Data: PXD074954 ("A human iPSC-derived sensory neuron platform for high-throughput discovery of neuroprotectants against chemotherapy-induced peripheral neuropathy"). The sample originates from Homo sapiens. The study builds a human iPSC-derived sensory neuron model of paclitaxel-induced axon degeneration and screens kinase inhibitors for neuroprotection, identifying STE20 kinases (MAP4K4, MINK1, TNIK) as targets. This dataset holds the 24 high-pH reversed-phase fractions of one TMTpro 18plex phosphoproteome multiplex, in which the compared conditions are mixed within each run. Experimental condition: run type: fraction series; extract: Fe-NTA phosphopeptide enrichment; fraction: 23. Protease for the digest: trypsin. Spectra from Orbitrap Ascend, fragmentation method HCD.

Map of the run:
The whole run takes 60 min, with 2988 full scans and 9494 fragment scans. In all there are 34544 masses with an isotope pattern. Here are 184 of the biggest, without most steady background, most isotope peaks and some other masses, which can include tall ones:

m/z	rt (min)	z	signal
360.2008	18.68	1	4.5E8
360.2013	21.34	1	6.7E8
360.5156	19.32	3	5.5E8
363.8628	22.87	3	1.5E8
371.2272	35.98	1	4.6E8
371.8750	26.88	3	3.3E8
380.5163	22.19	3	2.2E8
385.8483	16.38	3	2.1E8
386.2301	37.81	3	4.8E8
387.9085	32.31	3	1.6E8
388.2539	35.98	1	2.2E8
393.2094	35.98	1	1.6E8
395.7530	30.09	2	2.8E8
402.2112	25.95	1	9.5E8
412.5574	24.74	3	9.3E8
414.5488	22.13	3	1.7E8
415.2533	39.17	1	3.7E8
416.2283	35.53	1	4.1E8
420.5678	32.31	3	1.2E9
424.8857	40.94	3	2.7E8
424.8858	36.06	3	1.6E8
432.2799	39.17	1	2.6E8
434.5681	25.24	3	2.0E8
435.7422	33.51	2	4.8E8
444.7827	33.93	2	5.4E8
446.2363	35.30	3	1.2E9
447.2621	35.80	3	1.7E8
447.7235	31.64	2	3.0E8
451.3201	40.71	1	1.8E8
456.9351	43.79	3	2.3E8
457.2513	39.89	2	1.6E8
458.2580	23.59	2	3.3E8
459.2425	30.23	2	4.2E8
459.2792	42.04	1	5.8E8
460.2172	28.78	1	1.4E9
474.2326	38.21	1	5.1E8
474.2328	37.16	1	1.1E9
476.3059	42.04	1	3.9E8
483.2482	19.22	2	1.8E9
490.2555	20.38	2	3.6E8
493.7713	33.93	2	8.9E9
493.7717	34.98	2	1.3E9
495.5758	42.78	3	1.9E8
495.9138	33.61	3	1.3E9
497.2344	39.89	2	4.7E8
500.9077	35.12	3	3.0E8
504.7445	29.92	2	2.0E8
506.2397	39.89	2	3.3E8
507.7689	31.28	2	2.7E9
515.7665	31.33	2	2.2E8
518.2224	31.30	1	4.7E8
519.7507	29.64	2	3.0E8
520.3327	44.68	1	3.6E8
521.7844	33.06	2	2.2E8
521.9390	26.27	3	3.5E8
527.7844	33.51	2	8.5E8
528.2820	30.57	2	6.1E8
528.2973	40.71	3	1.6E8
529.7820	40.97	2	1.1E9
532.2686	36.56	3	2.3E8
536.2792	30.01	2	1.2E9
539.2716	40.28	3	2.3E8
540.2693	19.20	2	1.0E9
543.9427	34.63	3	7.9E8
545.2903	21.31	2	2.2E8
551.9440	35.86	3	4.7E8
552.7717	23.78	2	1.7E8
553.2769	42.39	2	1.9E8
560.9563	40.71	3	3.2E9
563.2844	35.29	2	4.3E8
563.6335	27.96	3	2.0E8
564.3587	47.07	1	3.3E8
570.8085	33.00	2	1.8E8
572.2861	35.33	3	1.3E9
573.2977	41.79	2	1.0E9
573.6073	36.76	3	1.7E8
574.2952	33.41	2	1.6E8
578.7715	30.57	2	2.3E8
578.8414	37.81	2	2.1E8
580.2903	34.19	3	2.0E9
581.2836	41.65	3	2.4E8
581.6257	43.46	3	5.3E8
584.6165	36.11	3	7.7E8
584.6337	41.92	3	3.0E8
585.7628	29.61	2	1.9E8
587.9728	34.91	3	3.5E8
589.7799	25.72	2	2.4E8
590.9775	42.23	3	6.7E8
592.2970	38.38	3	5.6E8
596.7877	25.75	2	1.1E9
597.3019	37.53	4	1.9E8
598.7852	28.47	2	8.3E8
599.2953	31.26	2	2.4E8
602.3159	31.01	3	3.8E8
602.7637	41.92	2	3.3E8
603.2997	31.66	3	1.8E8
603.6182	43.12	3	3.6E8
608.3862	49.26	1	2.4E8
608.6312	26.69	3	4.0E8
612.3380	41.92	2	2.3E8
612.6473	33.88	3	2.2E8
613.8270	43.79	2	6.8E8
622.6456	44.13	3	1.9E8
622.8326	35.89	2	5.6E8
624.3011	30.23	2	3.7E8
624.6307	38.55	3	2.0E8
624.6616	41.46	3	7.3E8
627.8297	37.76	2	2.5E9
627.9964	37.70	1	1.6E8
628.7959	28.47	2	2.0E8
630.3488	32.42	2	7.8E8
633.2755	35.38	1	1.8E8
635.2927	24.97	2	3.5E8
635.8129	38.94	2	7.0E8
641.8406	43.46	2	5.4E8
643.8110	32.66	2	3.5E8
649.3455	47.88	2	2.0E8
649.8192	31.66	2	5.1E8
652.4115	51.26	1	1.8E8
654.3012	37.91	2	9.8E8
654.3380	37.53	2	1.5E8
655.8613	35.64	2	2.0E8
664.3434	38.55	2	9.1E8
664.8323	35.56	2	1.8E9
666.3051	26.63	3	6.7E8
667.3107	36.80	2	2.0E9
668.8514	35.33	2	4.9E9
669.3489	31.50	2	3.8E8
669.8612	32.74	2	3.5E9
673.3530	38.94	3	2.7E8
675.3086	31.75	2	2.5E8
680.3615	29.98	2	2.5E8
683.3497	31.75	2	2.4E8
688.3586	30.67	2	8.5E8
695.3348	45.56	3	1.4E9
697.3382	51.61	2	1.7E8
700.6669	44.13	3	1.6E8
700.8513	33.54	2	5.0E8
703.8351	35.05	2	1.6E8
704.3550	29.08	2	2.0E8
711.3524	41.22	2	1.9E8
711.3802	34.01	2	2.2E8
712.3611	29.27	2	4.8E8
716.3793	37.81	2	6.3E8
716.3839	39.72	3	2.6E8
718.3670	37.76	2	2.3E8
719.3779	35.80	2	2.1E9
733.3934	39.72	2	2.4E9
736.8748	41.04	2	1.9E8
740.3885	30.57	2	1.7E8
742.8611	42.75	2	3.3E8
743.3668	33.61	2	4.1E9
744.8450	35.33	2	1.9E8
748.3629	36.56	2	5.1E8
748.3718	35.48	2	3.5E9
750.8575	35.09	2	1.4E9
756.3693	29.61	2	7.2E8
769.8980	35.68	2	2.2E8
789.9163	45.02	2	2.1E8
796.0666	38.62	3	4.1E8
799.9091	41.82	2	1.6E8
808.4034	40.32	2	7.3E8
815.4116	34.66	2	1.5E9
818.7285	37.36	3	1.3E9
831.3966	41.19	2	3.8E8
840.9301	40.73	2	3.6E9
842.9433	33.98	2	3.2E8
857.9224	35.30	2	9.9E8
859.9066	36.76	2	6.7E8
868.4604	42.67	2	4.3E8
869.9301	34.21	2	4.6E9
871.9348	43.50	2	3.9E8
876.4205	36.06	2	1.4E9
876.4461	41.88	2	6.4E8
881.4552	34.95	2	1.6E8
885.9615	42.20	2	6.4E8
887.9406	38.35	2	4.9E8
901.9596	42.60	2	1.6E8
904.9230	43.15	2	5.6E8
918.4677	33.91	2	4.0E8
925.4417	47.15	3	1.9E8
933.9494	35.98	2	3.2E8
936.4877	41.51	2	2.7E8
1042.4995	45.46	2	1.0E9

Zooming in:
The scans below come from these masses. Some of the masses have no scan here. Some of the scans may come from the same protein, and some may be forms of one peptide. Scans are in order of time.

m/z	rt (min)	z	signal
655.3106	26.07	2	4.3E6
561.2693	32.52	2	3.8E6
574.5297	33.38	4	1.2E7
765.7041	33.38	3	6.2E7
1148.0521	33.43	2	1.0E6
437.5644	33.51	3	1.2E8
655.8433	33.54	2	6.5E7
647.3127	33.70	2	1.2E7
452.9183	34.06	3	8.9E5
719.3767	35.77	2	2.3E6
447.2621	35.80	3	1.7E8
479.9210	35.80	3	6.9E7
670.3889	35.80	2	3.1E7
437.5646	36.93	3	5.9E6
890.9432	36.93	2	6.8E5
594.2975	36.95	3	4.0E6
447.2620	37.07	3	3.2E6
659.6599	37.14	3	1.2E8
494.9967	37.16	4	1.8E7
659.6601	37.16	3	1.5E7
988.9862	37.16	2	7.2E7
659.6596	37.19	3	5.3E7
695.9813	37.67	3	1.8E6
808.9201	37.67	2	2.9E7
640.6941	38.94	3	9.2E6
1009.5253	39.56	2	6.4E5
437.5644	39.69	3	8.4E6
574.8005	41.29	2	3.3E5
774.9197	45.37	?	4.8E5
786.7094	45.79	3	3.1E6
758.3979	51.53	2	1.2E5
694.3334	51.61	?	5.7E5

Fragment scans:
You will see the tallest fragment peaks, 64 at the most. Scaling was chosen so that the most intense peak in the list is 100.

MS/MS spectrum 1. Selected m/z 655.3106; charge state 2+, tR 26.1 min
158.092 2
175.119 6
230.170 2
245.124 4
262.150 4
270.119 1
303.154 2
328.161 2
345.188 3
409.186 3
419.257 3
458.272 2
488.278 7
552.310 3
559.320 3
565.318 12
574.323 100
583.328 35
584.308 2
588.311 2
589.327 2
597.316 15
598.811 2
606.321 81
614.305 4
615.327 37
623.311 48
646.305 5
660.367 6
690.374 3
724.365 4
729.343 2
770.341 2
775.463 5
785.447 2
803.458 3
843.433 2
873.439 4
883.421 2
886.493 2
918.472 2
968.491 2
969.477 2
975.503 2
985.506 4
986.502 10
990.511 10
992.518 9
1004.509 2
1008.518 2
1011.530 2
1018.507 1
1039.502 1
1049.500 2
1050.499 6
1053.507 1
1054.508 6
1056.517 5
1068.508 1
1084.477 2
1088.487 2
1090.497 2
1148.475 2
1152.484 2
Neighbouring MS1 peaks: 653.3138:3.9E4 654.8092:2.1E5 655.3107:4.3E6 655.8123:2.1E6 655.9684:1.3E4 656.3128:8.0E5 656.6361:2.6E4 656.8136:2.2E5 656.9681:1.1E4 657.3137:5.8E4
Peptide matches:
1. [TMTpro]-NS[Phospho]TTIM[Oxidation]SR	near certain, 99%
From: PABIR family member 2 (PABIR2, Q7Z309)
Ion assignments: 158.092 [y1-17], 175.119 [y1], 245.124 [y2-17], 262.150 [y2], 303.154 [y5-18^2], 345.188 [y3-64], 409.186 [y3], 419.257 [b1], 458.272 [y4-64], 488.278 [b2-98], 559.320 [y5-64], 589.327 [b3-98], 606.321 [parent-98^2], 623.311 [y5], 646.305 [parent-18^2], 660.367 [y6-64], 690.374 [b4-98], 724.365 [y6], 770.341 [b4-18], 803.458 [b5-98], 883.421 [b5-18]

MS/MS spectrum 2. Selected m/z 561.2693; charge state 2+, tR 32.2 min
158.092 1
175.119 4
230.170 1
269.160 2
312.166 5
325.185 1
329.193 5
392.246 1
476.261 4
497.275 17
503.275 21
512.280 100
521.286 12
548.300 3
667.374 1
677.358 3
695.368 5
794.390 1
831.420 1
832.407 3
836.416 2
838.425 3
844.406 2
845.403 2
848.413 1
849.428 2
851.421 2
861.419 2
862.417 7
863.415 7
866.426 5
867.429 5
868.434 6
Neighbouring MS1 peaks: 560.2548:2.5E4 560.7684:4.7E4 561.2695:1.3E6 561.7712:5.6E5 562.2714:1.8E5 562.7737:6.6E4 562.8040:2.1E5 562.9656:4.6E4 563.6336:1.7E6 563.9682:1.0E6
Peptide matches:
1. [TMTpro]-SSS[Phospho]FPGR	toss-up, 55%
2. [TMTpro]-SS[Phospho]SFPGR	toss-up, 40%
From: Histone-lysine N-methyltransferase 2D (KMT2D, O14686)
Ion assignments (top candidate): 158.092 [y1-17], 175.119 [y1], 312.166 [y3-17], 329.193 [y3], 392.246 [b1], 476.261 [y4], 512.280 [parent-98^2], 548.300 [b3-98], 695.368 [b4-98], 849.428 [b6-98]

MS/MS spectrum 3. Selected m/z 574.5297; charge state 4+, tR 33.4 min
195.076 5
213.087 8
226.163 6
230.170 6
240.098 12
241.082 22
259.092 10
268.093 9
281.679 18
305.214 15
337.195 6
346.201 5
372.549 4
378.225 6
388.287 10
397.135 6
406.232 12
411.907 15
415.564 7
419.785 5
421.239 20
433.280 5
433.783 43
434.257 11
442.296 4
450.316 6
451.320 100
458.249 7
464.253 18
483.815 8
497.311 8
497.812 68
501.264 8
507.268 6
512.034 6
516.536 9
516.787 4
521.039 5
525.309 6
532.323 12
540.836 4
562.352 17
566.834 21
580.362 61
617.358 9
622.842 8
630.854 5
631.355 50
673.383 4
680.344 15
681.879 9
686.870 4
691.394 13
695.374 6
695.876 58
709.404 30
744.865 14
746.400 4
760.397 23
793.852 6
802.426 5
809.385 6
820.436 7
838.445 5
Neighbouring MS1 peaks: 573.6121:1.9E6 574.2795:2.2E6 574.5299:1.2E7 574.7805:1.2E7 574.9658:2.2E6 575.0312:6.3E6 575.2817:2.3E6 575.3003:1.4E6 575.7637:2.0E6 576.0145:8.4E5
Peptide matches:
1. [TMTpro]-EK[TMTpro]QS[Phospho]S[Phospho]EEEEK[TMTpro]	near certain, 99%
From: Zinc transporter SLC39A7 (SLC39A7, Q92504)
Ion assignments: 226.163 [y1^2], 241.082 [int(EE-18)], 259.092 [int(EE)], 281.679 [y2-18^2], 305.214 [cleaved tag], 346.201 [y3-18^2], 433.783 [b2^2], 434.257 [b1], 451.320 [y1], 497.812 [b3^2], 532.323 [b4-98^2], 562.352 [y2-18], 580.362 [y2], 680.344 [b6-98^2], 691.394 [y3-18], 709.404 [y3], 744.865 [b7-98^2], 793.852 [b7^2], 809.385 [b8-98^2], 820.436 [y4-18], 838.445 [y4]

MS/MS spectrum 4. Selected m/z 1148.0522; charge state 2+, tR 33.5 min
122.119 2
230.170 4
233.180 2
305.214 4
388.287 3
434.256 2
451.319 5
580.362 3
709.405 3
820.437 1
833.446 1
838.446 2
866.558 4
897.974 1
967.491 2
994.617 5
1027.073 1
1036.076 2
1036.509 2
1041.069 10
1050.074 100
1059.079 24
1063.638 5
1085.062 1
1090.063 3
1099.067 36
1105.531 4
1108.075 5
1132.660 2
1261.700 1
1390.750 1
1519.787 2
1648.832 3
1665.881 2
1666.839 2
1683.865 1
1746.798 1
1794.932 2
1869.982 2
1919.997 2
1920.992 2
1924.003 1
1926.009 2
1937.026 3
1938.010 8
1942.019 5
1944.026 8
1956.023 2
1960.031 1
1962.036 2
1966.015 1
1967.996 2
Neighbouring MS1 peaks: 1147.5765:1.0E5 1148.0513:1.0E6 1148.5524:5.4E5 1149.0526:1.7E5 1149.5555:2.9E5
The same neutral mass as scan 3, at another charge and at about the same time. Recurring here: that scan's b1, y1, y2, y3 and y4.
Peptide matches:
1. [TMTpro]-EK[TMTpro]QS[Phospho]S[Phospho]EEEEK[TMTpro]	near certain, 99%
From: Zinc transporter SLC39A7 (SLC39A7, Q92504)
Ion assignments: 305.214 [cleaved tag], 434.256 [b1], 451.319 [y1], 580.362 [y2], 709.405 [y3], 820.437 [y4-18], 838.446 [y4], 866.558 [b2], 967.491 [y5], 994.617 [b3], 1036.509 [y6-98], 1063.638 [b4-98], 1099.067 [parent-98^2], 1746.798 [b9-98]

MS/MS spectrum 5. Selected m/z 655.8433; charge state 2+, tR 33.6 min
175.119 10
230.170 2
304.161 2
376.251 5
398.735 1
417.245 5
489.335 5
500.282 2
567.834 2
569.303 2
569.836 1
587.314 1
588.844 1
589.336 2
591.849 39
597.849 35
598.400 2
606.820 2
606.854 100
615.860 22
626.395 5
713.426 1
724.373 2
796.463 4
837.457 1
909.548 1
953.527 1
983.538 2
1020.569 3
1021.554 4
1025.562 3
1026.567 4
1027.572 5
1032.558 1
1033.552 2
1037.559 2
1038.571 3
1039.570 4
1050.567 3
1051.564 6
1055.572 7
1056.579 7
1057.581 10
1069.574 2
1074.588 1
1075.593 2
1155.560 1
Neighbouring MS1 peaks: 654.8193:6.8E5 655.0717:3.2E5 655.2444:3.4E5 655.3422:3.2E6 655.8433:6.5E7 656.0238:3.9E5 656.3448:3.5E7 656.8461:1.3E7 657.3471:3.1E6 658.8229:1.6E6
Peptide matches:
1. [TMTpro]-ALHST[Phospho]LER	near certain, 98%
From: Protocadherin-10 (PCDH10, Q9P2E7)
Ion assignments: 175.119 [y1], 304.161 [y2], 376.251 [b1], 398.735 [b5-98^2], 417.245 [y3], 489.335 [b2], 500.282 [y4-98], 587.314 [y5-98], 598.400 [a3], 606.854 [parent-98^2], 626.395 [b3], 713.426 [b4], 724.373 [y6-98], 796.463 [b5-98], 837.457 [y7-98], 909.548 [b6-98]

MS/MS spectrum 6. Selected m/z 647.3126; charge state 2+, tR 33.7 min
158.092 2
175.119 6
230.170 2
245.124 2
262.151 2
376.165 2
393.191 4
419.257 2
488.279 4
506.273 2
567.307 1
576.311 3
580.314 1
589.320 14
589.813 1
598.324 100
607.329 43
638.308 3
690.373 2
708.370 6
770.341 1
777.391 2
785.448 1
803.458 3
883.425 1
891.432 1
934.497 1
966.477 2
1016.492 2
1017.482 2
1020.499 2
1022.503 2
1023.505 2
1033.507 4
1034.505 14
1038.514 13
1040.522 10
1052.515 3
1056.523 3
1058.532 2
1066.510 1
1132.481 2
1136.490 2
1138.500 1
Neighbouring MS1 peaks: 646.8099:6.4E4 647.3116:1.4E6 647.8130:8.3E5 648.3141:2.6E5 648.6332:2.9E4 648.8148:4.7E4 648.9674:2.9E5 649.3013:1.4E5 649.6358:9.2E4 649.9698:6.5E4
Relative to scan 1, this peptide measures about 16.00 Da lighter. Recurring here: that scan's b1, y1 and y2. Moved by the same mass: scan 1's y3 to 393.191, y6 to 708.370.
Peptide matches:
1. [TMTpro]-NS[Phospho]TTIMSR	near certain, 99%
From: PABIR family member 2 (PABIR2, Q7Z309)
Ion assignments: 158.092 [y1-17], 175.119 [y1], 245.124 [y2-17], 262.151 [y2], 376.165 [y3-17], 393.191 [y3], 419.257 [b1], 488.279 [b2-98], 506.273 [y4], 589.320 [b3-98], 598.324 [parent-98^2], 638.308 [parent-18^2], 690.373 [b4-98], 708.370 [y6], 770.341 [b4-18], 777.391 [y7-98], 803.458 [b5-98], 883.425 [b5-18], 934.497 [b6-98]

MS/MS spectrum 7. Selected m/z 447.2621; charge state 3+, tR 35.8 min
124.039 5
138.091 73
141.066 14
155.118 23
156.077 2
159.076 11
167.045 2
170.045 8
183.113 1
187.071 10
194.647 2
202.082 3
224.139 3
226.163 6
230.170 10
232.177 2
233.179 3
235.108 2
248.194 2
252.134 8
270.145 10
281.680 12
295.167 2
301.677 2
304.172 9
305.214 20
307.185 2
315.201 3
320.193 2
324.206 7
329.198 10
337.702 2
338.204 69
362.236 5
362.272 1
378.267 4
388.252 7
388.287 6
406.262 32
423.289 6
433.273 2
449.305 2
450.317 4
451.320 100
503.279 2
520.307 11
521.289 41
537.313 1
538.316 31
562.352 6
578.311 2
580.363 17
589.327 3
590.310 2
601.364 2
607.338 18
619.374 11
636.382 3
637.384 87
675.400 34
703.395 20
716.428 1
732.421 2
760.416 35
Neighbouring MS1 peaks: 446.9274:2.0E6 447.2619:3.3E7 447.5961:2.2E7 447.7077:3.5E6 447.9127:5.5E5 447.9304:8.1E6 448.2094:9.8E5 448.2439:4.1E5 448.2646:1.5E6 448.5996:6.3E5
Peptide matches:
1. [TMTpro]-TDS[Dehydrated]IGEK[TMTpro]	very likely, 90%
From: Protein MON2 homolog (MON2, Q7Z3U7)
Ion assignments: 155.118 [int(S[Dehydrated]I-28)], 159.076 [int(GE-28)], 183.113 [int(S[Dehydrated]I)], 187.071 [int(GE)], 226.163 [y1^2], 281.680 [y2-18^2], 305.214 [cleaved tag], 378.267 [a1], 406.262 [b1], 451.320 [y1], 503.279 [b2-18], 521.289 [b2], 562.352 [y2-18], 580.363 [y2], 590.310 [b3], 619.374 [y3-18], 637.384 [y3], 675.400 [a4], 703.395 [b4], 732.421 [a5], 760.416 [b5]

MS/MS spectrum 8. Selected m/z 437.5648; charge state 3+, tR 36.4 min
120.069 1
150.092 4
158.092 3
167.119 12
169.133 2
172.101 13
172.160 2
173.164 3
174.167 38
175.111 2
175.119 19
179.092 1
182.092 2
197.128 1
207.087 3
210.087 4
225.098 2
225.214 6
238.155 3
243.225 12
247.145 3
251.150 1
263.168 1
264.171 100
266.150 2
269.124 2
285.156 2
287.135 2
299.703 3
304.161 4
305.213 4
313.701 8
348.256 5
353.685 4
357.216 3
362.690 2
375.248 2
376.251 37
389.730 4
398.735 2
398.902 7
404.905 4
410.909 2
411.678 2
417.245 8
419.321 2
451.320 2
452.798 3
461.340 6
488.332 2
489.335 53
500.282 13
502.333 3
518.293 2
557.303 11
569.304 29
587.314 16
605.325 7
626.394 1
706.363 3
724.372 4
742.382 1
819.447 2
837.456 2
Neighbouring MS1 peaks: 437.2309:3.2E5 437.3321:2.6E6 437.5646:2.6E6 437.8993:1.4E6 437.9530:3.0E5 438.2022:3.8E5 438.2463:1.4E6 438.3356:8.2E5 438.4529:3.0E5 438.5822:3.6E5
Same neutral mass as scan 5, at another charge, but 3 min later. Recurring here: that scan's b1, b2, b3, y1, y2 and y3.
Peptide matches:
1. [TMTpro]-ALHST[Phospho]LER	likely, 65%
2. [TMTpro]-ALHS[Phospho]TLER	long shot, 30%
From: Protocadherin-10 (PCDH10, Q9P2E7)
Ion assignments (top candidate): 158.092 [y1-17], 175.119 [y1], 287.135 [y2-17], 304.161 [y2], 305.213 [cleaved tag], 313.701 [b3^2], 348.256 [a1], 357.216 [b4^2], 362.690 [y6-98^2], 376.251 [b1], 398.735 [b5-98^2], 404.905 [parent-98^3], 411.678 [y6^2], 417.245 [y3], 461.340 [a2], 489.335 [b2], 500.282 [y4-98], 587.314 [y5-98], 626.394 [b3], 724.372 [y6-98], 837.456 [y7-98]

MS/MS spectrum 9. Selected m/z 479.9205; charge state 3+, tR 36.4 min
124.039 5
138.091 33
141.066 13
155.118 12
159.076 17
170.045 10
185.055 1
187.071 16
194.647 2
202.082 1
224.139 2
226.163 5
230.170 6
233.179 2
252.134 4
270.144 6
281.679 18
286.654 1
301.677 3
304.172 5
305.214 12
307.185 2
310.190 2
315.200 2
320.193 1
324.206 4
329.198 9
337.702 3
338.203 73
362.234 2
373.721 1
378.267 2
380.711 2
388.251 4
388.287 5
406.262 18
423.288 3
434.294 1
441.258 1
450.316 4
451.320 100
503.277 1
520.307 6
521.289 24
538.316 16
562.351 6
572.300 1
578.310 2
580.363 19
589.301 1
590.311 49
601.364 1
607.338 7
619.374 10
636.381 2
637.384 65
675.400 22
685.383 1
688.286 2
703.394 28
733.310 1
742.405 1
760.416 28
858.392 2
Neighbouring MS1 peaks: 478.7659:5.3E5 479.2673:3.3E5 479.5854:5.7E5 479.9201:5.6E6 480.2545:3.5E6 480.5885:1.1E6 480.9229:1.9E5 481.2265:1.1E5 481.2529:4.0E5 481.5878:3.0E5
Against scan 7, the neutral mass is about 97.98 Da heavier. Shared peaks include scan 7's b1, b2, y1, y1^2, y2 and y3. Moved by the same mass: that scan's b3 to 688.286, b5 to 858.392.
Peptide matches:
1. [TMTpro]-TDS[Phospho]IGEK[TMTpro]	near certain, 99%
From: Protein MON2 homolog (MON2, Q7Z3U7)
Ion assignments: 159.076 [int(GE-28)], 187.071 [int(GE)], 226.163 [y1^2], 281.679 [y2-18^2], 305.214 [cleaved tag], 310.190 [y3-18^2], 378.267 [a1], 406.262 [b1], 434.294 [y1-17], 451.320 [y1], 503.277 [b2-18], 521.289 [b2], 562.351 [y2-18], 580.363 [y2], 590.311 [b3-98], 619.374 [y3-18], 637.384 [y3], 688.286 [b3], 703.394 [b4-98], 760.416 [b5-98], 858.392 [b5]

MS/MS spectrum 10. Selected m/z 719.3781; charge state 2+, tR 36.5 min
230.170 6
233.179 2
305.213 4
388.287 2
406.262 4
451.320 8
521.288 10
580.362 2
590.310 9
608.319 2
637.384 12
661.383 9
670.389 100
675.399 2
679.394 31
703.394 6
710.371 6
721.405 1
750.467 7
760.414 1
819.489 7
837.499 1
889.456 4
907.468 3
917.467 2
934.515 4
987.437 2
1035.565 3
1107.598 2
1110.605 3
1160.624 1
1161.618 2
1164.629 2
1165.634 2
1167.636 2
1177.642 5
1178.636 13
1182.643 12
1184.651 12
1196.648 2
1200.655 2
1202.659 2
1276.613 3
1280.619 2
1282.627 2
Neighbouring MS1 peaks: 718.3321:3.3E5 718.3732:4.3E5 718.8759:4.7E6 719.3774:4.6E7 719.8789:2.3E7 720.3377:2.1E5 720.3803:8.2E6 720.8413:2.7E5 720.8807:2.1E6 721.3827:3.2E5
The same neutral mass as scan 9, at another charge and at about the same time. Recurring here: that scan's b1, b2, y1, y2 and y3.
Peptide matches:
1. [TMTpro]-TDS[Phospho]IGEK[TMTpro]	near certain, 99%
From: Protein MON2 homolog (MON2, Q7Z3U7)
Ion assignments: 305.213 [cleaved tag], 406.262 [b1], 451.320 [y1], 521.288 [b2], 580.362 [y2], 590.310 [b3-98], 637.384 [y3], 670.389 [parent-98^2], 703.394 [b4-98], 710.371 [parent-18^2], 750.467 [y4], 760.414 [b5-98], 819.489 [y5-98], 889.456 [b6-98], 917.467 [y5], 934.515 [y6-98], 987.437 [b6]

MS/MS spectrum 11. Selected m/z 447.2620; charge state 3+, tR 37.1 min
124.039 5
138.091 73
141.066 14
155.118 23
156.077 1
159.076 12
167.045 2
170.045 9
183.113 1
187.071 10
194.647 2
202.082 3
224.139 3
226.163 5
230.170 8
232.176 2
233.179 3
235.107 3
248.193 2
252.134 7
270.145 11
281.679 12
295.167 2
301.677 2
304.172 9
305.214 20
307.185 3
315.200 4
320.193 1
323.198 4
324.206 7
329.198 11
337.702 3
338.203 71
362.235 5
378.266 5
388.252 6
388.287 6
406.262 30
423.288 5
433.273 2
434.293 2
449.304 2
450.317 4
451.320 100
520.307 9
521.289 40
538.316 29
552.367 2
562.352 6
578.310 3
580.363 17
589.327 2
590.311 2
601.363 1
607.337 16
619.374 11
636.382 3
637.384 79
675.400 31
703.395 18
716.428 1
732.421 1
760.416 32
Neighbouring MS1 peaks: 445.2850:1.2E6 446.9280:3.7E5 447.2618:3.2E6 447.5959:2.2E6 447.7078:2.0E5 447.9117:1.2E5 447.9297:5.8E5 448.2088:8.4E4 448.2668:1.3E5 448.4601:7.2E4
Same precursor as scan 7. Recurring here: scan 7's b2, b3, b4, b5, y1, y1^2, y2 and y3.
Peptide matches:
1. [TMTpro]-TDS[Dehydrated]IGEK[TMTpro]	very likely, 90%
From: Protein MON2 homolog (MON2, Q7Z3U7)
Ion assignments: 155.118 [int(S[Dehydrated]I-28)], 159.076 [int(GE-28)], 183.113 [int(S[Dehydrated]I)], 187.071 [int(GE)], 226.163 [y1^2], 281.679 [y2-18^2], 305.214 [cleaved tag], 378.266 [a1], 406.262 [b1], 434.293 [y1-17], 451.320 [y1], 521.289 [b2], 562.352 [y2-18], 580.363 [y2], 590.311 [b3], 619.374 [y3-18], 637.384 [y3], 675.400 [a4], 703.395 [b4], 732.421 [a5], 760.416 [b5]

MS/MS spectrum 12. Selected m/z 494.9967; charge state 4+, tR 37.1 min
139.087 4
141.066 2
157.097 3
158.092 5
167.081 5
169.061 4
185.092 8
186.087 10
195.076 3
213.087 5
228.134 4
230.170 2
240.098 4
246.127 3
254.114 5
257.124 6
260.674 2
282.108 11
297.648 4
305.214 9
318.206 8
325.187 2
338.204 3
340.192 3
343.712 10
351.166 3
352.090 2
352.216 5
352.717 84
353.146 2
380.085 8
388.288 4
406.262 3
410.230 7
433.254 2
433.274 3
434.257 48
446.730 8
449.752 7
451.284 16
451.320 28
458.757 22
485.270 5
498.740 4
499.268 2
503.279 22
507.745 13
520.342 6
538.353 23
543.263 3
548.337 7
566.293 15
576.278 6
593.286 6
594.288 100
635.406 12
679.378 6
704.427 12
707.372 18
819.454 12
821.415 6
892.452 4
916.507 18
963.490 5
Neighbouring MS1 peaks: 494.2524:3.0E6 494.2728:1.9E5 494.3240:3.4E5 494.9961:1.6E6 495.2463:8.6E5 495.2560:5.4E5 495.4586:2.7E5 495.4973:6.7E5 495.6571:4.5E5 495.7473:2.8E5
Peptide matches:
1. [TMTpro]-EC[Carbamidomethyl]INAAPDS[Phospho]PSK[TMTpro]	near certain, 99%
From: BRCA1-associated protein (BRAP, Q7Z569)
Ion assignments: 157.097 [int(PS-28)], 158.092 [int(NA-28)], 167.081 [int(PS-18)], 185.092 [int(PS)], 186.087 [int(NA)], 213.087 [int(PD)], 228.134 [int(IN)], 257.124 [int(NAA)], 260.674 [y2-18^2], 305.214 [cleaved tag], 318.206 [y3^2], 352.090 [int(S[Phospho]PS)], 352.717 [y4-98^2], 380.085 [int(PDS[Phospho])], 406.262 [a1], 410.230 [y5-98^2], 434.257 [b1], 451.320 [y1], 458.757 [y6-98^2], 498.740 [y6-18^2], 507.745 [y6^2], 520.342 [y2-18], 538.353 [y2], 543.263 [y7^2], 566.293 [a2], 576.278 [b2-18], 594.288 [b2], 635.406 [y3], 679.378 [a3], 704.427 [y4-98], 707.372 [b3], 819.454 [y5-98], 821.415 [b4], 892.452 [b5], 916.507 [y6-98], 963.490 [b6]

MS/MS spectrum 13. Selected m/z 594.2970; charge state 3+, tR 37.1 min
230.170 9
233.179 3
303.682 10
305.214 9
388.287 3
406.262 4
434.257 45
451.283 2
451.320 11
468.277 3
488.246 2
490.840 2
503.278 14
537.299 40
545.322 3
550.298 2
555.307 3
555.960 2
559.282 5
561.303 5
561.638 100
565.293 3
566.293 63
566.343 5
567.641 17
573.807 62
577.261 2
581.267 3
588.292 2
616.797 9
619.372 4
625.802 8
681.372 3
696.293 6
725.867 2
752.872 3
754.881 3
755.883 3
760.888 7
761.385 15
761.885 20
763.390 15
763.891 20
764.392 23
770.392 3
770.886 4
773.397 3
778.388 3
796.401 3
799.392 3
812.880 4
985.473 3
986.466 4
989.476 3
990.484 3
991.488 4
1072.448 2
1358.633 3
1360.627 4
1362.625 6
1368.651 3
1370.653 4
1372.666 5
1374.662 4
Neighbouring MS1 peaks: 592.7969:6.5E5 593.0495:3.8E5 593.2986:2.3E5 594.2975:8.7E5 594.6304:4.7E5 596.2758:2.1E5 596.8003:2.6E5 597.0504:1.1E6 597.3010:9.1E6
Peptide matches:
1. [TMTpro]-YS[Phospho]PPRDDDK[TMTpro]	near certain, 99%
From: E3 ubiquitin-protein ligase TRIP12 (TRIP12, Q14669)
Ion assignments: 305.214 [cleaved tag], 451.320 [y1], 468.277 [b1], 537.299 [b2-98], 559.282 [b7-98^2], 561.638 [parent-98^3], 565.293 [y7-17^2], 566.343 [y2], 573.807 [y7^2], 581.267 [int(PPRDD)], 588.292 [parent-18^3], 616.797 [b8-98^2], 681.372 [y3], 696.293 [int(PPRDDD)], 778.388 [y4-18], 796.401 [y4], 985.473 [b5]

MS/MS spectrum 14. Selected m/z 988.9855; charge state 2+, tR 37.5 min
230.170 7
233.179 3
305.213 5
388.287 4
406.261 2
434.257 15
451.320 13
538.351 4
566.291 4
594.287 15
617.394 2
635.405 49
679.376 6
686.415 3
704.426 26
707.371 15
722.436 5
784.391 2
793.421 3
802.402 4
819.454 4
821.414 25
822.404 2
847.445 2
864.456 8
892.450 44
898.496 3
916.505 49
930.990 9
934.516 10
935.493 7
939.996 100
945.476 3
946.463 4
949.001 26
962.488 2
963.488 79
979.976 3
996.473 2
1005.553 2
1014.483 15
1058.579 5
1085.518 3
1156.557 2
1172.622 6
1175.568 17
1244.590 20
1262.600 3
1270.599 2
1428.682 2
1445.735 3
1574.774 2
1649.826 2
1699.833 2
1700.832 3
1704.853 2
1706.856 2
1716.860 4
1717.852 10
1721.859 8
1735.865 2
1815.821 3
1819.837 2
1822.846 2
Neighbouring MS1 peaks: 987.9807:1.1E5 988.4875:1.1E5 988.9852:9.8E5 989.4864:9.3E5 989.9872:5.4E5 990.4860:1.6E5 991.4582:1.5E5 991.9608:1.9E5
Same neutral mass as scan 12, in a different charge state and at about the same time. Shared peaks include scan 12's b2, b3, b4, b5, b6, y1, y2 and y3.
Peptide matches:
1. [TMTpro]-EC[Carbamidomethyl]INAAPDS[Phospho]PSK[TMTpro]	near certain, 99%
From: BRCA1-associated protein (BRAP, Q7Z569)
Ion assignments: 305.213 [cleaved tag], 406.261 [a1], 434.257 [b1], 451.320 [y1], 538.351 [y2], 566.291 [a2], 594.287 [b2], 617.394 [y3-18], 635.405 [y3], 679.376 [a3], 704.426 [y4-98], 707.371 [b3], 784.391 [y4-18], 793.421 [a4], 802.402 [y4], 819.454 [y5-98], 821.414 [b4], 864.456 [a5], 892.450 [b5], 916.505 [y6-98], 935.493 [a6], 939.996 [parent-98^2], 945.476 [b6-18], 946.463 [b6-17], 963.488 [b6], 979.976 [parent-18^2], 996.473 [y6-18], 1014.483 [y6], 1058.579 [y8-98], 1085.518 [y7], 1156.557 [y8], 1172.622 [y9-98], 1175.568 [b8], 1244.590 [b9-98], 1270.599 [y9], 1428.682 [b11-98], 1445.735 [y11-98]

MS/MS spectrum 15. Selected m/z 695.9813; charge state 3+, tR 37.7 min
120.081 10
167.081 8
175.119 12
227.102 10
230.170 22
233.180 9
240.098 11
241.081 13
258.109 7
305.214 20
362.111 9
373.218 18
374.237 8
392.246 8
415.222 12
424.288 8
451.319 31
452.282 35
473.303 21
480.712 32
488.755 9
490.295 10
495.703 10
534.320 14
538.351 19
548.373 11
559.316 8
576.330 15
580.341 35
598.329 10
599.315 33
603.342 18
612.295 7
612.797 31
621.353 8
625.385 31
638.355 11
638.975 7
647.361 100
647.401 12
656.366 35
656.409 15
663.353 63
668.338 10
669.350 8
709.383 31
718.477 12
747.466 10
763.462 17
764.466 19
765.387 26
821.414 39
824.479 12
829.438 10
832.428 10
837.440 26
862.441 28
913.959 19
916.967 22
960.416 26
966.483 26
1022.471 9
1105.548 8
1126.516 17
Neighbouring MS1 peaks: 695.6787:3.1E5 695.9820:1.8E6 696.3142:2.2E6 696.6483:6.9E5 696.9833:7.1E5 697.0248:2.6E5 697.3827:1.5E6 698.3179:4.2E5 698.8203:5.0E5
Peptide matches:
1. [TMTpro]-FQEQEC[Carbamidomethyl]PPS[Phospho]PEPTR	near certain, 99%
From: Ras-related protein R-Ras2 (RRAS2, P62070)
Ion assignments: 120.081 [imm(F)], 175.119 [y1], 305.214 [cleaved tag], 362.111 [int(PPS[Phospho])], 373.218 [y3], 424.288 [a1], 452.282 [b1], 480.712 [y8^2], 580.341 [b2], 599.315 [y5], 668.338 [y6-98], 709.383 [b3], 765.387 [y7-98], 837.440 [b4], 862.441 [y8-98], 960.416 [y8], 966.483 [b5], 1022.471 [y9-98], 1126.516 [b6]

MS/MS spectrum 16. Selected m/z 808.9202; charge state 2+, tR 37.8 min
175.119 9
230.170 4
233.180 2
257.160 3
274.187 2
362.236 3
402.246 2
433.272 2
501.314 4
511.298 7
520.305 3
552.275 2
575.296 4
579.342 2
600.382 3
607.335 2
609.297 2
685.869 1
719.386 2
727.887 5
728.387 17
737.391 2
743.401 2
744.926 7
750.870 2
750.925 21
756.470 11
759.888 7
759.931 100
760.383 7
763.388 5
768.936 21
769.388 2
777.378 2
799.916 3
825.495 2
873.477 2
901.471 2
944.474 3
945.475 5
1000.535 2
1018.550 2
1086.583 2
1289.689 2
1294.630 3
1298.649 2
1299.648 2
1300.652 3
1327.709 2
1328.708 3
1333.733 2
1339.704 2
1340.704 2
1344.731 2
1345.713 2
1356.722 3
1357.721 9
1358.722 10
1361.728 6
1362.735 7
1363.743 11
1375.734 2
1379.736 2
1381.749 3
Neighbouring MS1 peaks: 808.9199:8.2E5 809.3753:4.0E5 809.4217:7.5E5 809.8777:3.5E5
Peptide matches:
1. [TMTpro]-GASSSS[Phospho]GVVVQVR	likely, 80%
2. [TMTpro]-GASSS[Phospho]SGVVVQVR	long shot, 20%
From: Protein stum homolog (STUM, Q69YW2)
Ion assignments (top candidate): 175.119 [y1], 257.160 [y2-17], 274.187 [y2], 362.236 [b1], 402.246 [y3], 433.272 [b2], 501.314 [y4], 520.305 [b3], 579.342 [a4], 600.382 [y5], 607.335 [b4], 756.470 [y7], 759.931 [parent-98^2], 763.388 [b6-98], 799.916 [parent-18^2], 825.495 [y8-98], 1018.550 [b9-98], 1086.583 [y11-98], 1344.731 [b12-98]

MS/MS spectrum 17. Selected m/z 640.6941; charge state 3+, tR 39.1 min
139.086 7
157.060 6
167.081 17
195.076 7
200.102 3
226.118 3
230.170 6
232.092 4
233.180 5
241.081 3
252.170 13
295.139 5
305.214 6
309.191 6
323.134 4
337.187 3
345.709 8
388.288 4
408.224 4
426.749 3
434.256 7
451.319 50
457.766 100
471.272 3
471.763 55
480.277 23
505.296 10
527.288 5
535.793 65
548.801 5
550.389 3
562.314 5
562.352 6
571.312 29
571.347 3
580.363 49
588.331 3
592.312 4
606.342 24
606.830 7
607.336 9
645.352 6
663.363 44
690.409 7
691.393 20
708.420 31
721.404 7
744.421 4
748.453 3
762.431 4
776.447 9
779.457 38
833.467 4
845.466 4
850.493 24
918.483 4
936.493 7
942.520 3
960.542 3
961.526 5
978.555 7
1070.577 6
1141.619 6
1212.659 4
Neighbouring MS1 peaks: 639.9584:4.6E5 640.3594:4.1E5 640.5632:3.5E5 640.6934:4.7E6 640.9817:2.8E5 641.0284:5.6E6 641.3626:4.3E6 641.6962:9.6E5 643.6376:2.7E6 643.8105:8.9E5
Peptide matches:
1. [TMTpro]-EATGLS[Dehydrated]PQAAQEK[TMTpro]	very likely, 85%
2. another sequence or form	long shot, 15%
From: Zinc finger protein with KRAB and SCAN domains 1 (ZKSCAN1, P17029)
Ion assignments: 139.086 [int(S[Dehydrated]P-28)], 167.081 [int(S[Dehydrated]P)], 200.102 [int(QA)], 226.118 [int(PQ)], 295.139 [int(S[Dehydrated]PQ)], 305.214 [cleaved tag], 337.187 [int(GLS[Dehydrated]P)], 345.709 [y3-18^2], 408.224 [int(LS[Dehydrated]PQ)], 434.256 [b1], 451.319 [y1], 505.296 [b2], 562.352 [y2-18], 580.363 [y2], 588.331 [b3-18], 606.342 [b3], 645.352 [b4-18], 663.363 [b4], 690.409 [y3-18], 691.393 [y3-17], 708.420 [y3], 748.453 [a5], 762.431 [y4-17], 776.447 [b5], 779.457 [y4], 833.467 [y5-17], 845.466 [b6], 850.493 [y5], 942.520 [b7], 960.542 [y6-18], 961.526 [y6-17], 978.555 [y6], 1070.577 [b8], 1141.619 [b9], 1212.659 [b10]

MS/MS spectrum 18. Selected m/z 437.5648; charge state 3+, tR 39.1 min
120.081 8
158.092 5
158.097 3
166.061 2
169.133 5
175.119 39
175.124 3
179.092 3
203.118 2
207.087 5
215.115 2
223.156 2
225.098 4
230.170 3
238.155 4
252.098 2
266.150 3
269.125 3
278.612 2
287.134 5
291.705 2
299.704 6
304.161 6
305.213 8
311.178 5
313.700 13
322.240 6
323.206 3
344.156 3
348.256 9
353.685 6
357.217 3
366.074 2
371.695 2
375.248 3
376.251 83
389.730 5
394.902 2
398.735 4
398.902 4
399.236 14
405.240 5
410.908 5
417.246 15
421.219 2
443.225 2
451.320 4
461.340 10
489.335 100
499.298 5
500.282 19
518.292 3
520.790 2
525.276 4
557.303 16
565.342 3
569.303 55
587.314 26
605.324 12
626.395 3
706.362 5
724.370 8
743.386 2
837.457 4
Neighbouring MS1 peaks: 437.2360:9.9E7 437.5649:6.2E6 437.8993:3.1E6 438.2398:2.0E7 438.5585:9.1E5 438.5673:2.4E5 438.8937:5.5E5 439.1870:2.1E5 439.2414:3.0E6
The same neutral mass as scan 5, at another charge, but 6 min later. Recurring here: scan 5's b1, b2, b3, y1, y2 and y3.
Peptide matches:
1. [TMTpro]-ALHST[Phospho]LER	likely, 75%
2. [TMTpro]-ALHS[Phospho]TLER	long shot, 25%
From: Protocadherin-10 (PCDH10, Q9P2E7)
Ion assignments (top candidate): 158.092 [y1-17], 175.119 [y1], 207.087 [int(HS-18)], 225.098 [int(HS)], 287.134 [y2-17], 304.161 [y2], 305.213 [cleaved tag], 313.700 [b3^2], 348.256 [a1], 357.217 [b4^2], 376.251 [b1], 398.735 [b5-98^2], 399.236 [y3-18], 417.246 [y3], 461.340 [a2], 489.335 [b2], 500.282 [y4-98], 587.314 [y5-98], 626.395 [b3], 724.370 [y6-98], 837.457 [y7-98]

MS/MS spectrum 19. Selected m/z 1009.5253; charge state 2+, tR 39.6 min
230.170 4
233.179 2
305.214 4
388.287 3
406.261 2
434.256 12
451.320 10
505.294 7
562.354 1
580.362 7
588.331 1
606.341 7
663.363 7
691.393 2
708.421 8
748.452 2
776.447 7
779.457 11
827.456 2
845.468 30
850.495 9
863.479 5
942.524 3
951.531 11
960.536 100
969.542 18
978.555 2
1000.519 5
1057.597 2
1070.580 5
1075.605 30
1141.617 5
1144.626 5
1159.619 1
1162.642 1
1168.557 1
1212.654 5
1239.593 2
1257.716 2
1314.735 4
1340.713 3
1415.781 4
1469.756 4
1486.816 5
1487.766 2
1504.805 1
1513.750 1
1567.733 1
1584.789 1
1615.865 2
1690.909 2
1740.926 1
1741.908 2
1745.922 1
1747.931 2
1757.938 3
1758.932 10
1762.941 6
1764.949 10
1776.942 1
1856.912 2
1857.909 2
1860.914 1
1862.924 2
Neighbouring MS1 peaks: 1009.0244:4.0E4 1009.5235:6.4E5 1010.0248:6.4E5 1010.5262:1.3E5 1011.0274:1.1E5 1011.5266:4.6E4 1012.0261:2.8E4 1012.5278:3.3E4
Against scan 17, the neutral mass is about 97.98 Da heavier. Recurring here: scan 17's b4, b5, y1, y2, y3, y4, y5 and y6. Shifted by that mass: scan 17's b8 to 1168.557, b9 to 1239.593.
Peptide matches:
1. [TMTpro]-EATGLS[Phospho]PQAAQEK[TMTpro]	near certain, 99%
From: Zinc finger protein with KRAB and SCAN domains 1 (ZKSCAN1, P17029)
Ion assignments: 305.214 [cleaved tag], 406.261 [a1], 434.256 [b1], 451.320 [y1], 505.294 [b2], 562.354 [y2-18], 580.362 [y2], 588.331 [b3-18], 606.341 [b3], 663.363 [b4], 691.393 [y3-17], 708.421 [y3], 748.452 [a5], 776.447 [b5], 779.457 [y4], 845.468 [b6-98], 850.495 [y5], 942.524 [b7-98], 960.536 [parent-98^2], 978.555 [y6], 1000.519 [parent-18^2], 1057.597 [y7-18], 1070.580 [b8-98], 1075.605 [y7], 1141.617 [b9-98], 1144.626 [y8-98], 1168.557 [b8], 1212.654 [b10-98], 1239.593 [b9], 1257.716 [y9-98], 1314.735 [y10-98], 1340.713 [b11-98], 1415.781 [y11-98], 1469.756 [b12-98], 1486.816 [y12-98], 1513.750 [y11], 1567.733 [b12], 1584.789 [y12]

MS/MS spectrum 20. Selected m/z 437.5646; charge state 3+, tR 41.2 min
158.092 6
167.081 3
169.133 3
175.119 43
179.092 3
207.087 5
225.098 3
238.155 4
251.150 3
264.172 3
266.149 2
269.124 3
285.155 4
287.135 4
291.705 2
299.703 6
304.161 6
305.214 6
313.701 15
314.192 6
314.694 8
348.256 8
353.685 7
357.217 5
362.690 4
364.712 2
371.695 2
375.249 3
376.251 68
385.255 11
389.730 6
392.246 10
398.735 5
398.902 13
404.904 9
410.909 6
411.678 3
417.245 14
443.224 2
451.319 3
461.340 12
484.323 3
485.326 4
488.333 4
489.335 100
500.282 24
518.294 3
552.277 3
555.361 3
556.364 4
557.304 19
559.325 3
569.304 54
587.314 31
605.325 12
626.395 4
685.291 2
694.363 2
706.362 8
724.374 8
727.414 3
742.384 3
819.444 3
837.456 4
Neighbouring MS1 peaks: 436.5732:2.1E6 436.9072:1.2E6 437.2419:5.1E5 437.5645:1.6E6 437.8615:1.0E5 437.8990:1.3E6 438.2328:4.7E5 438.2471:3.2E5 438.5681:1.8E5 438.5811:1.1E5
The same neutral mass as scan 5, at another charge, but 8 min later. Shared peaks include that scan's b1, b2, b3, y1, y2 and y3.
Peptide matches:
1. [TMTpro]-ALHST[Phospho]LER	likely, 80%
2. [TMTpro]-ALHS[Phospho]TLER	long shot, 20%
From: Protocadherin-10 (PCDH10, Q9P2E7)
Ion assignments (top candidate): 158.092 [y1-17], 175.119 [y1], 207.087 [int(HS-18)], 225.098 [int(HS)], 251.150 [int(LH)], 287.135 [y2-17], 304.161 [y2], 305.214 [cleaved tag], 313.701 [b3^2], 348.256 [a1], 357.217 [b4^2], 362.690 [y6-98^2], 376.251 [b1], 398.735 [b5-98^2], 404.904 [parent-98^3], 411.678 [y6^2], 417.245 [y3], 461.340 [a2], 489.335 [b2], 500.282 [y4-98], 587.314 [y5-98], 626.395 [b3], 685.291 [y5], 724.374 [y6-98], 837.456 [y7-98]

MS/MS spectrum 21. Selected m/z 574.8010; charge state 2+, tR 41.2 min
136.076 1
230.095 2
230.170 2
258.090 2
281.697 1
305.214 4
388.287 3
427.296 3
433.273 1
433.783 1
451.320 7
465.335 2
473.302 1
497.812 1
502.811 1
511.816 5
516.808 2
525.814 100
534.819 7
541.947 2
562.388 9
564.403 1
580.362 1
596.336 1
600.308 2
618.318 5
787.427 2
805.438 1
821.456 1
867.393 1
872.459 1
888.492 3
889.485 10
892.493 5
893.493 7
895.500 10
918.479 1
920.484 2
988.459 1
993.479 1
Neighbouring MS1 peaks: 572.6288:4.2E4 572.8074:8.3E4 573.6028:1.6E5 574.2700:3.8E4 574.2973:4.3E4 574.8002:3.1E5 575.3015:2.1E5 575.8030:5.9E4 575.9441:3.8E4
Peptide matches: no confident match

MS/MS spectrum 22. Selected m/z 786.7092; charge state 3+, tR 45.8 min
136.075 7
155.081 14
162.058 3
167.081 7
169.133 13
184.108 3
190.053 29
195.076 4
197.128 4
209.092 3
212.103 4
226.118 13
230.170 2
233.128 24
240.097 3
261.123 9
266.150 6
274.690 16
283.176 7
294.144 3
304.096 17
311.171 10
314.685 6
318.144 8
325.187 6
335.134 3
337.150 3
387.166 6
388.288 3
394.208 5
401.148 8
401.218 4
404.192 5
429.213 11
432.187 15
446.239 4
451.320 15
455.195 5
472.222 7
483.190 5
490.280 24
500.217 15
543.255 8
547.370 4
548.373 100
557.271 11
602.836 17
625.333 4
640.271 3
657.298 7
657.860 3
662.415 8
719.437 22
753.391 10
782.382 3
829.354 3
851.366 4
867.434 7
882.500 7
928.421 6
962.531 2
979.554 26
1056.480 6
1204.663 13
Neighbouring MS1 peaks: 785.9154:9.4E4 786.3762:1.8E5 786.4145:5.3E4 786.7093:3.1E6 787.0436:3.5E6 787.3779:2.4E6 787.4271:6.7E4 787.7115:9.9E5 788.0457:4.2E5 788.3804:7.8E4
Peptide matches:
1. [Acetyl]-M[Oxidation]NPVYS[Phospho]PVQPGAPYGNPK[TMTpro]	near certain, 99%
From: Protein FAM168A (FAM168A, Q92567)
Ion assignments: 136.075 [imm(Y)], 155.081 [int(PG)], 162.058 [a1], 169.133 [int(PV-28)], 184.108 [int(NP-28)], 190.053 [b1], 197.128 [int(PV)], 212.103 [int(NP)], 226.118 [int(QP)], 233.128 [int(PY-28)], 240.097 [b2-64], 261.123 [int(PY)], 274.690 [y2^2], 304.096 [b2], 311.171 [int(NPV)], 318.144 [int(PYG)], 325.187 [int(PVQ)], 335.134 [int(YGN)], 337.150 [b3-64], 401.148 [b3], 432.187 [int(PYGN)], 451.320 [y1], 472.222 [a4], 483.190 [b4-17], 490.280 [y6^2], 500.217 [b4], 543.255 [int(PGAPYG)], 548.373 [y2], 602.836 [y9^2], 662.415 [y3], 719.437 [y4], 829.354 [b7-98], 882.500 [y5], 928.421 [b8-98], 962.531 [y6-17], 979.554 [y6], 1056.480 [b9-98], 1204.663 [y9]

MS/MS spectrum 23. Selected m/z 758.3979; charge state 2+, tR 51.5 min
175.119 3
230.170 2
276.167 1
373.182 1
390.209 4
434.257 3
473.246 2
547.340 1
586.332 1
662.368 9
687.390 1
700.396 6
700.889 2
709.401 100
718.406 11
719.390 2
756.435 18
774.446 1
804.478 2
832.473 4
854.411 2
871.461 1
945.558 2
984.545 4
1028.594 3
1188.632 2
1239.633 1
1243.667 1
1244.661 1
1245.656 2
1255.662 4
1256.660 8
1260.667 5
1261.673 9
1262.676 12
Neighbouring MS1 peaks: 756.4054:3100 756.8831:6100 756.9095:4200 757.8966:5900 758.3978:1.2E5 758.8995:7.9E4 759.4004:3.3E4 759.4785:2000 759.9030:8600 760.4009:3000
Peptide matches:
1. [TMTpro]-ELDGLLT[Phospho]NTR	very likely, 90%
From: Protocadherin-10 (PCDH10, Q9P2E7)
Ion assignments: 175.119 [y1], 276.167 [y2], 373.182 [y3-17], 390.209 [y3], 434.257 [b1], 473.246 [y4-98], 547.340 [b2], 586.332 [y5-98], 662.368 [b3], 709.401 [parent-98^2], 719.390 [b4], 756.435 [y7-98], 804.478 [a5], 832.473 [b5], 854.411 [y7], 871.461 [y8-98], 945.558 [b6], 984.545 [y9-98], 1028.594 [b7-98]

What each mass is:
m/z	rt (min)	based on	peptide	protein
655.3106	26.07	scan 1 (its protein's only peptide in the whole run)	[TMTpro]-NS[Phospho]TTIM[Oxidation]SR	PABIR2 (rests on one peptide)
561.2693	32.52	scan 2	[TMTpro]-SSS[Phospho]FPGR (site uncertain)	KMT2D
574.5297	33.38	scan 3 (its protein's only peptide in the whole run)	[TMTpro]-EK[TMTpro]QS[Phospho]S[Phospho]EEEEK[TMTpro]	SLC39A7 (rests on one peptide)
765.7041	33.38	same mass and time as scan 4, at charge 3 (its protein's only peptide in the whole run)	[TMTpro]-EK[TMTpro]QS[Phospho]S[Phospho]EEEEK[TMTpro]	SLC39A7 (rests on one peptide)
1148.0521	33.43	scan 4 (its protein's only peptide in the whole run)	[TMTpro]-EK[TMTpro]QS[Phospho]S[Phospho]EEEEK[TMTpro]	SLC39A7 (rests on one peptide)
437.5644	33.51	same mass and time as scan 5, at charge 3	[TMTpro]-ALHST[Phospho]LER	PCDH10
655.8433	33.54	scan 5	[TMTpro]-ALHST[Phospho]LER	PCDH10
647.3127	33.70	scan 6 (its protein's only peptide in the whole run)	[TMTpro]-NS[Phospho]TTIMSR	PABIR2 (rests on one peptide)
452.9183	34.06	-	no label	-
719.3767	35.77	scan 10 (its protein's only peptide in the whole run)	[TMTpro]-TDS[Phospho]IGEK[TMTpro]	MON2 (rests on one peptide)
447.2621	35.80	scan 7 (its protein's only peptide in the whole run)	[TMTpro]-TDS[Dehydrated]IGEK[TMTpro]	MON2 (rests on one peptide)
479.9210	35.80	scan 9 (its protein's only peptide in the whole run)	[TMTpro]-TDS[Phospho]IGEK[TMTpro]	MON2 (rests on one peptide)
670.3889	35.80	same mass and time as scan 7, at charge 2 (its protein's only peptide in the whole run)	[TMTpro]-TDS[Dehydrated]IGEK[TMTpro]	MON2 (rests on one peptide)
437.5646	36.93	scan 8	[TMTpro]-ALHST[Phospho]LER (site uncertain)	PCDH10
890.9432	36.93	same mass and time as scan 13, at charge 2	[TMTpro]-YS[Phospho]PPRDDDK[TMTpro]	TRIP12
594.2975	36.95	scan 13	[TMTpro]-YS[Phospho]PPRDDDK[TMTpro]	TRIP12
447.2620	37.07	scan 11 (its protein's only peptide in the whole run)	[TMTpro]-TDS[Dehydrated]IGEK[TMTpro]	MON2 (rests on one peptide)
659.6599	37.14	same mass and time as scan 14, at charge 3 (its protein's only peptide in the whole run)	[TMTpro]-EC[Carbamidomethyl]INAAPDS[Phospho]PSK[TMTpro]	BRAP (rests on one peptide)
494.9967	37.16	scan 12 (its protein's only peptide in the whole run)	[TMTpro]-EC[Carbamidomethyl]INAAPDS[Phospho]PSK[TMTpro]	BRAP (rests on one peptide)
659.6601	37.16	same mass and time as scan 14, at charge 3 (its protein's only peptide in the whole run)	[TMTpro]-EC[Carbamidomethyl]INAAPDS[Phospho]PSK[TMTpro]	BRAP (rests on one peptide)
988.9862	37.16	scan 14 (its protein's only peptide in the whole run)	[TMTpro]-EC[Carbamidomethyl]INAAPDS[Phospho]PSK[TMTpro]	BRAP (rests on one peptide)
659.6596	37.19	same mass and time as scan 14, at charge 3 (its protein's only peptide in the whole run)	[TMTpro]-EC[Carbamidomethyl]INAAPDS[Phospho]PSK[TMTpro]	BRAP (rests on one peptide)
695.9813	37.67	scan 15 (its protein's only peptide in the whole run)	[TMTpro]-FQEQEC[Carbamidomethyl]PPS[Phospho]PEPTR	RRAS2 (rests on one peptide)
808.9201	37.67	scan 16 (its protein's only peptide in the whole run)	[TMTpro]-GASSSS[Phospho]GVVVQVR (site uncertain)	STUM (rests on one peptide)
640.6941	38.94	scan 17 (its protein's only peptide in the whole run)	[TMTpro]-EATGLS[Dehydrated]PQAAQEK[TMTpro]	ZKSCAN1 (rests on one peptide)
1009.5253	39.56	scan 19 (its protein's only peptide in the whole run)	[TMTpro]-EATGLS[Phospho]PQAAQEK[TMTpro]	ZKSCAN1 (rests on one peptide)
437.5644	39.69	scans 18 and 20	[TMTpro]-ALHST[Phospho]LER (site uncertain)	PCDH10
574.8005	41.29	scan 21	no label	-
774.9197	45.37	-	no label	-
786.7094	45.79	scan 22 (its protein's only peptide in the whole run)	[Acetyl]-M[Oxidation]NPVYS[Phospho]PVQPGAPYGNPK[TMTpro]	FAM168A (rests on one peptide)
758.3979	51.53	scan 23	[TMTpro]-ELDGLLT[Phospho]NTR	PCDH10
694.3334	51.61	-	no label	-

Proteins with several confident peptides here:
- Scans 5, 8, 18, 20 and 23: 2 peptides of Protocadherin-10 (PCDH10, Q9P2E7). These scans cover residues 1008-1015 and 1017-1026 of its 1040 residues.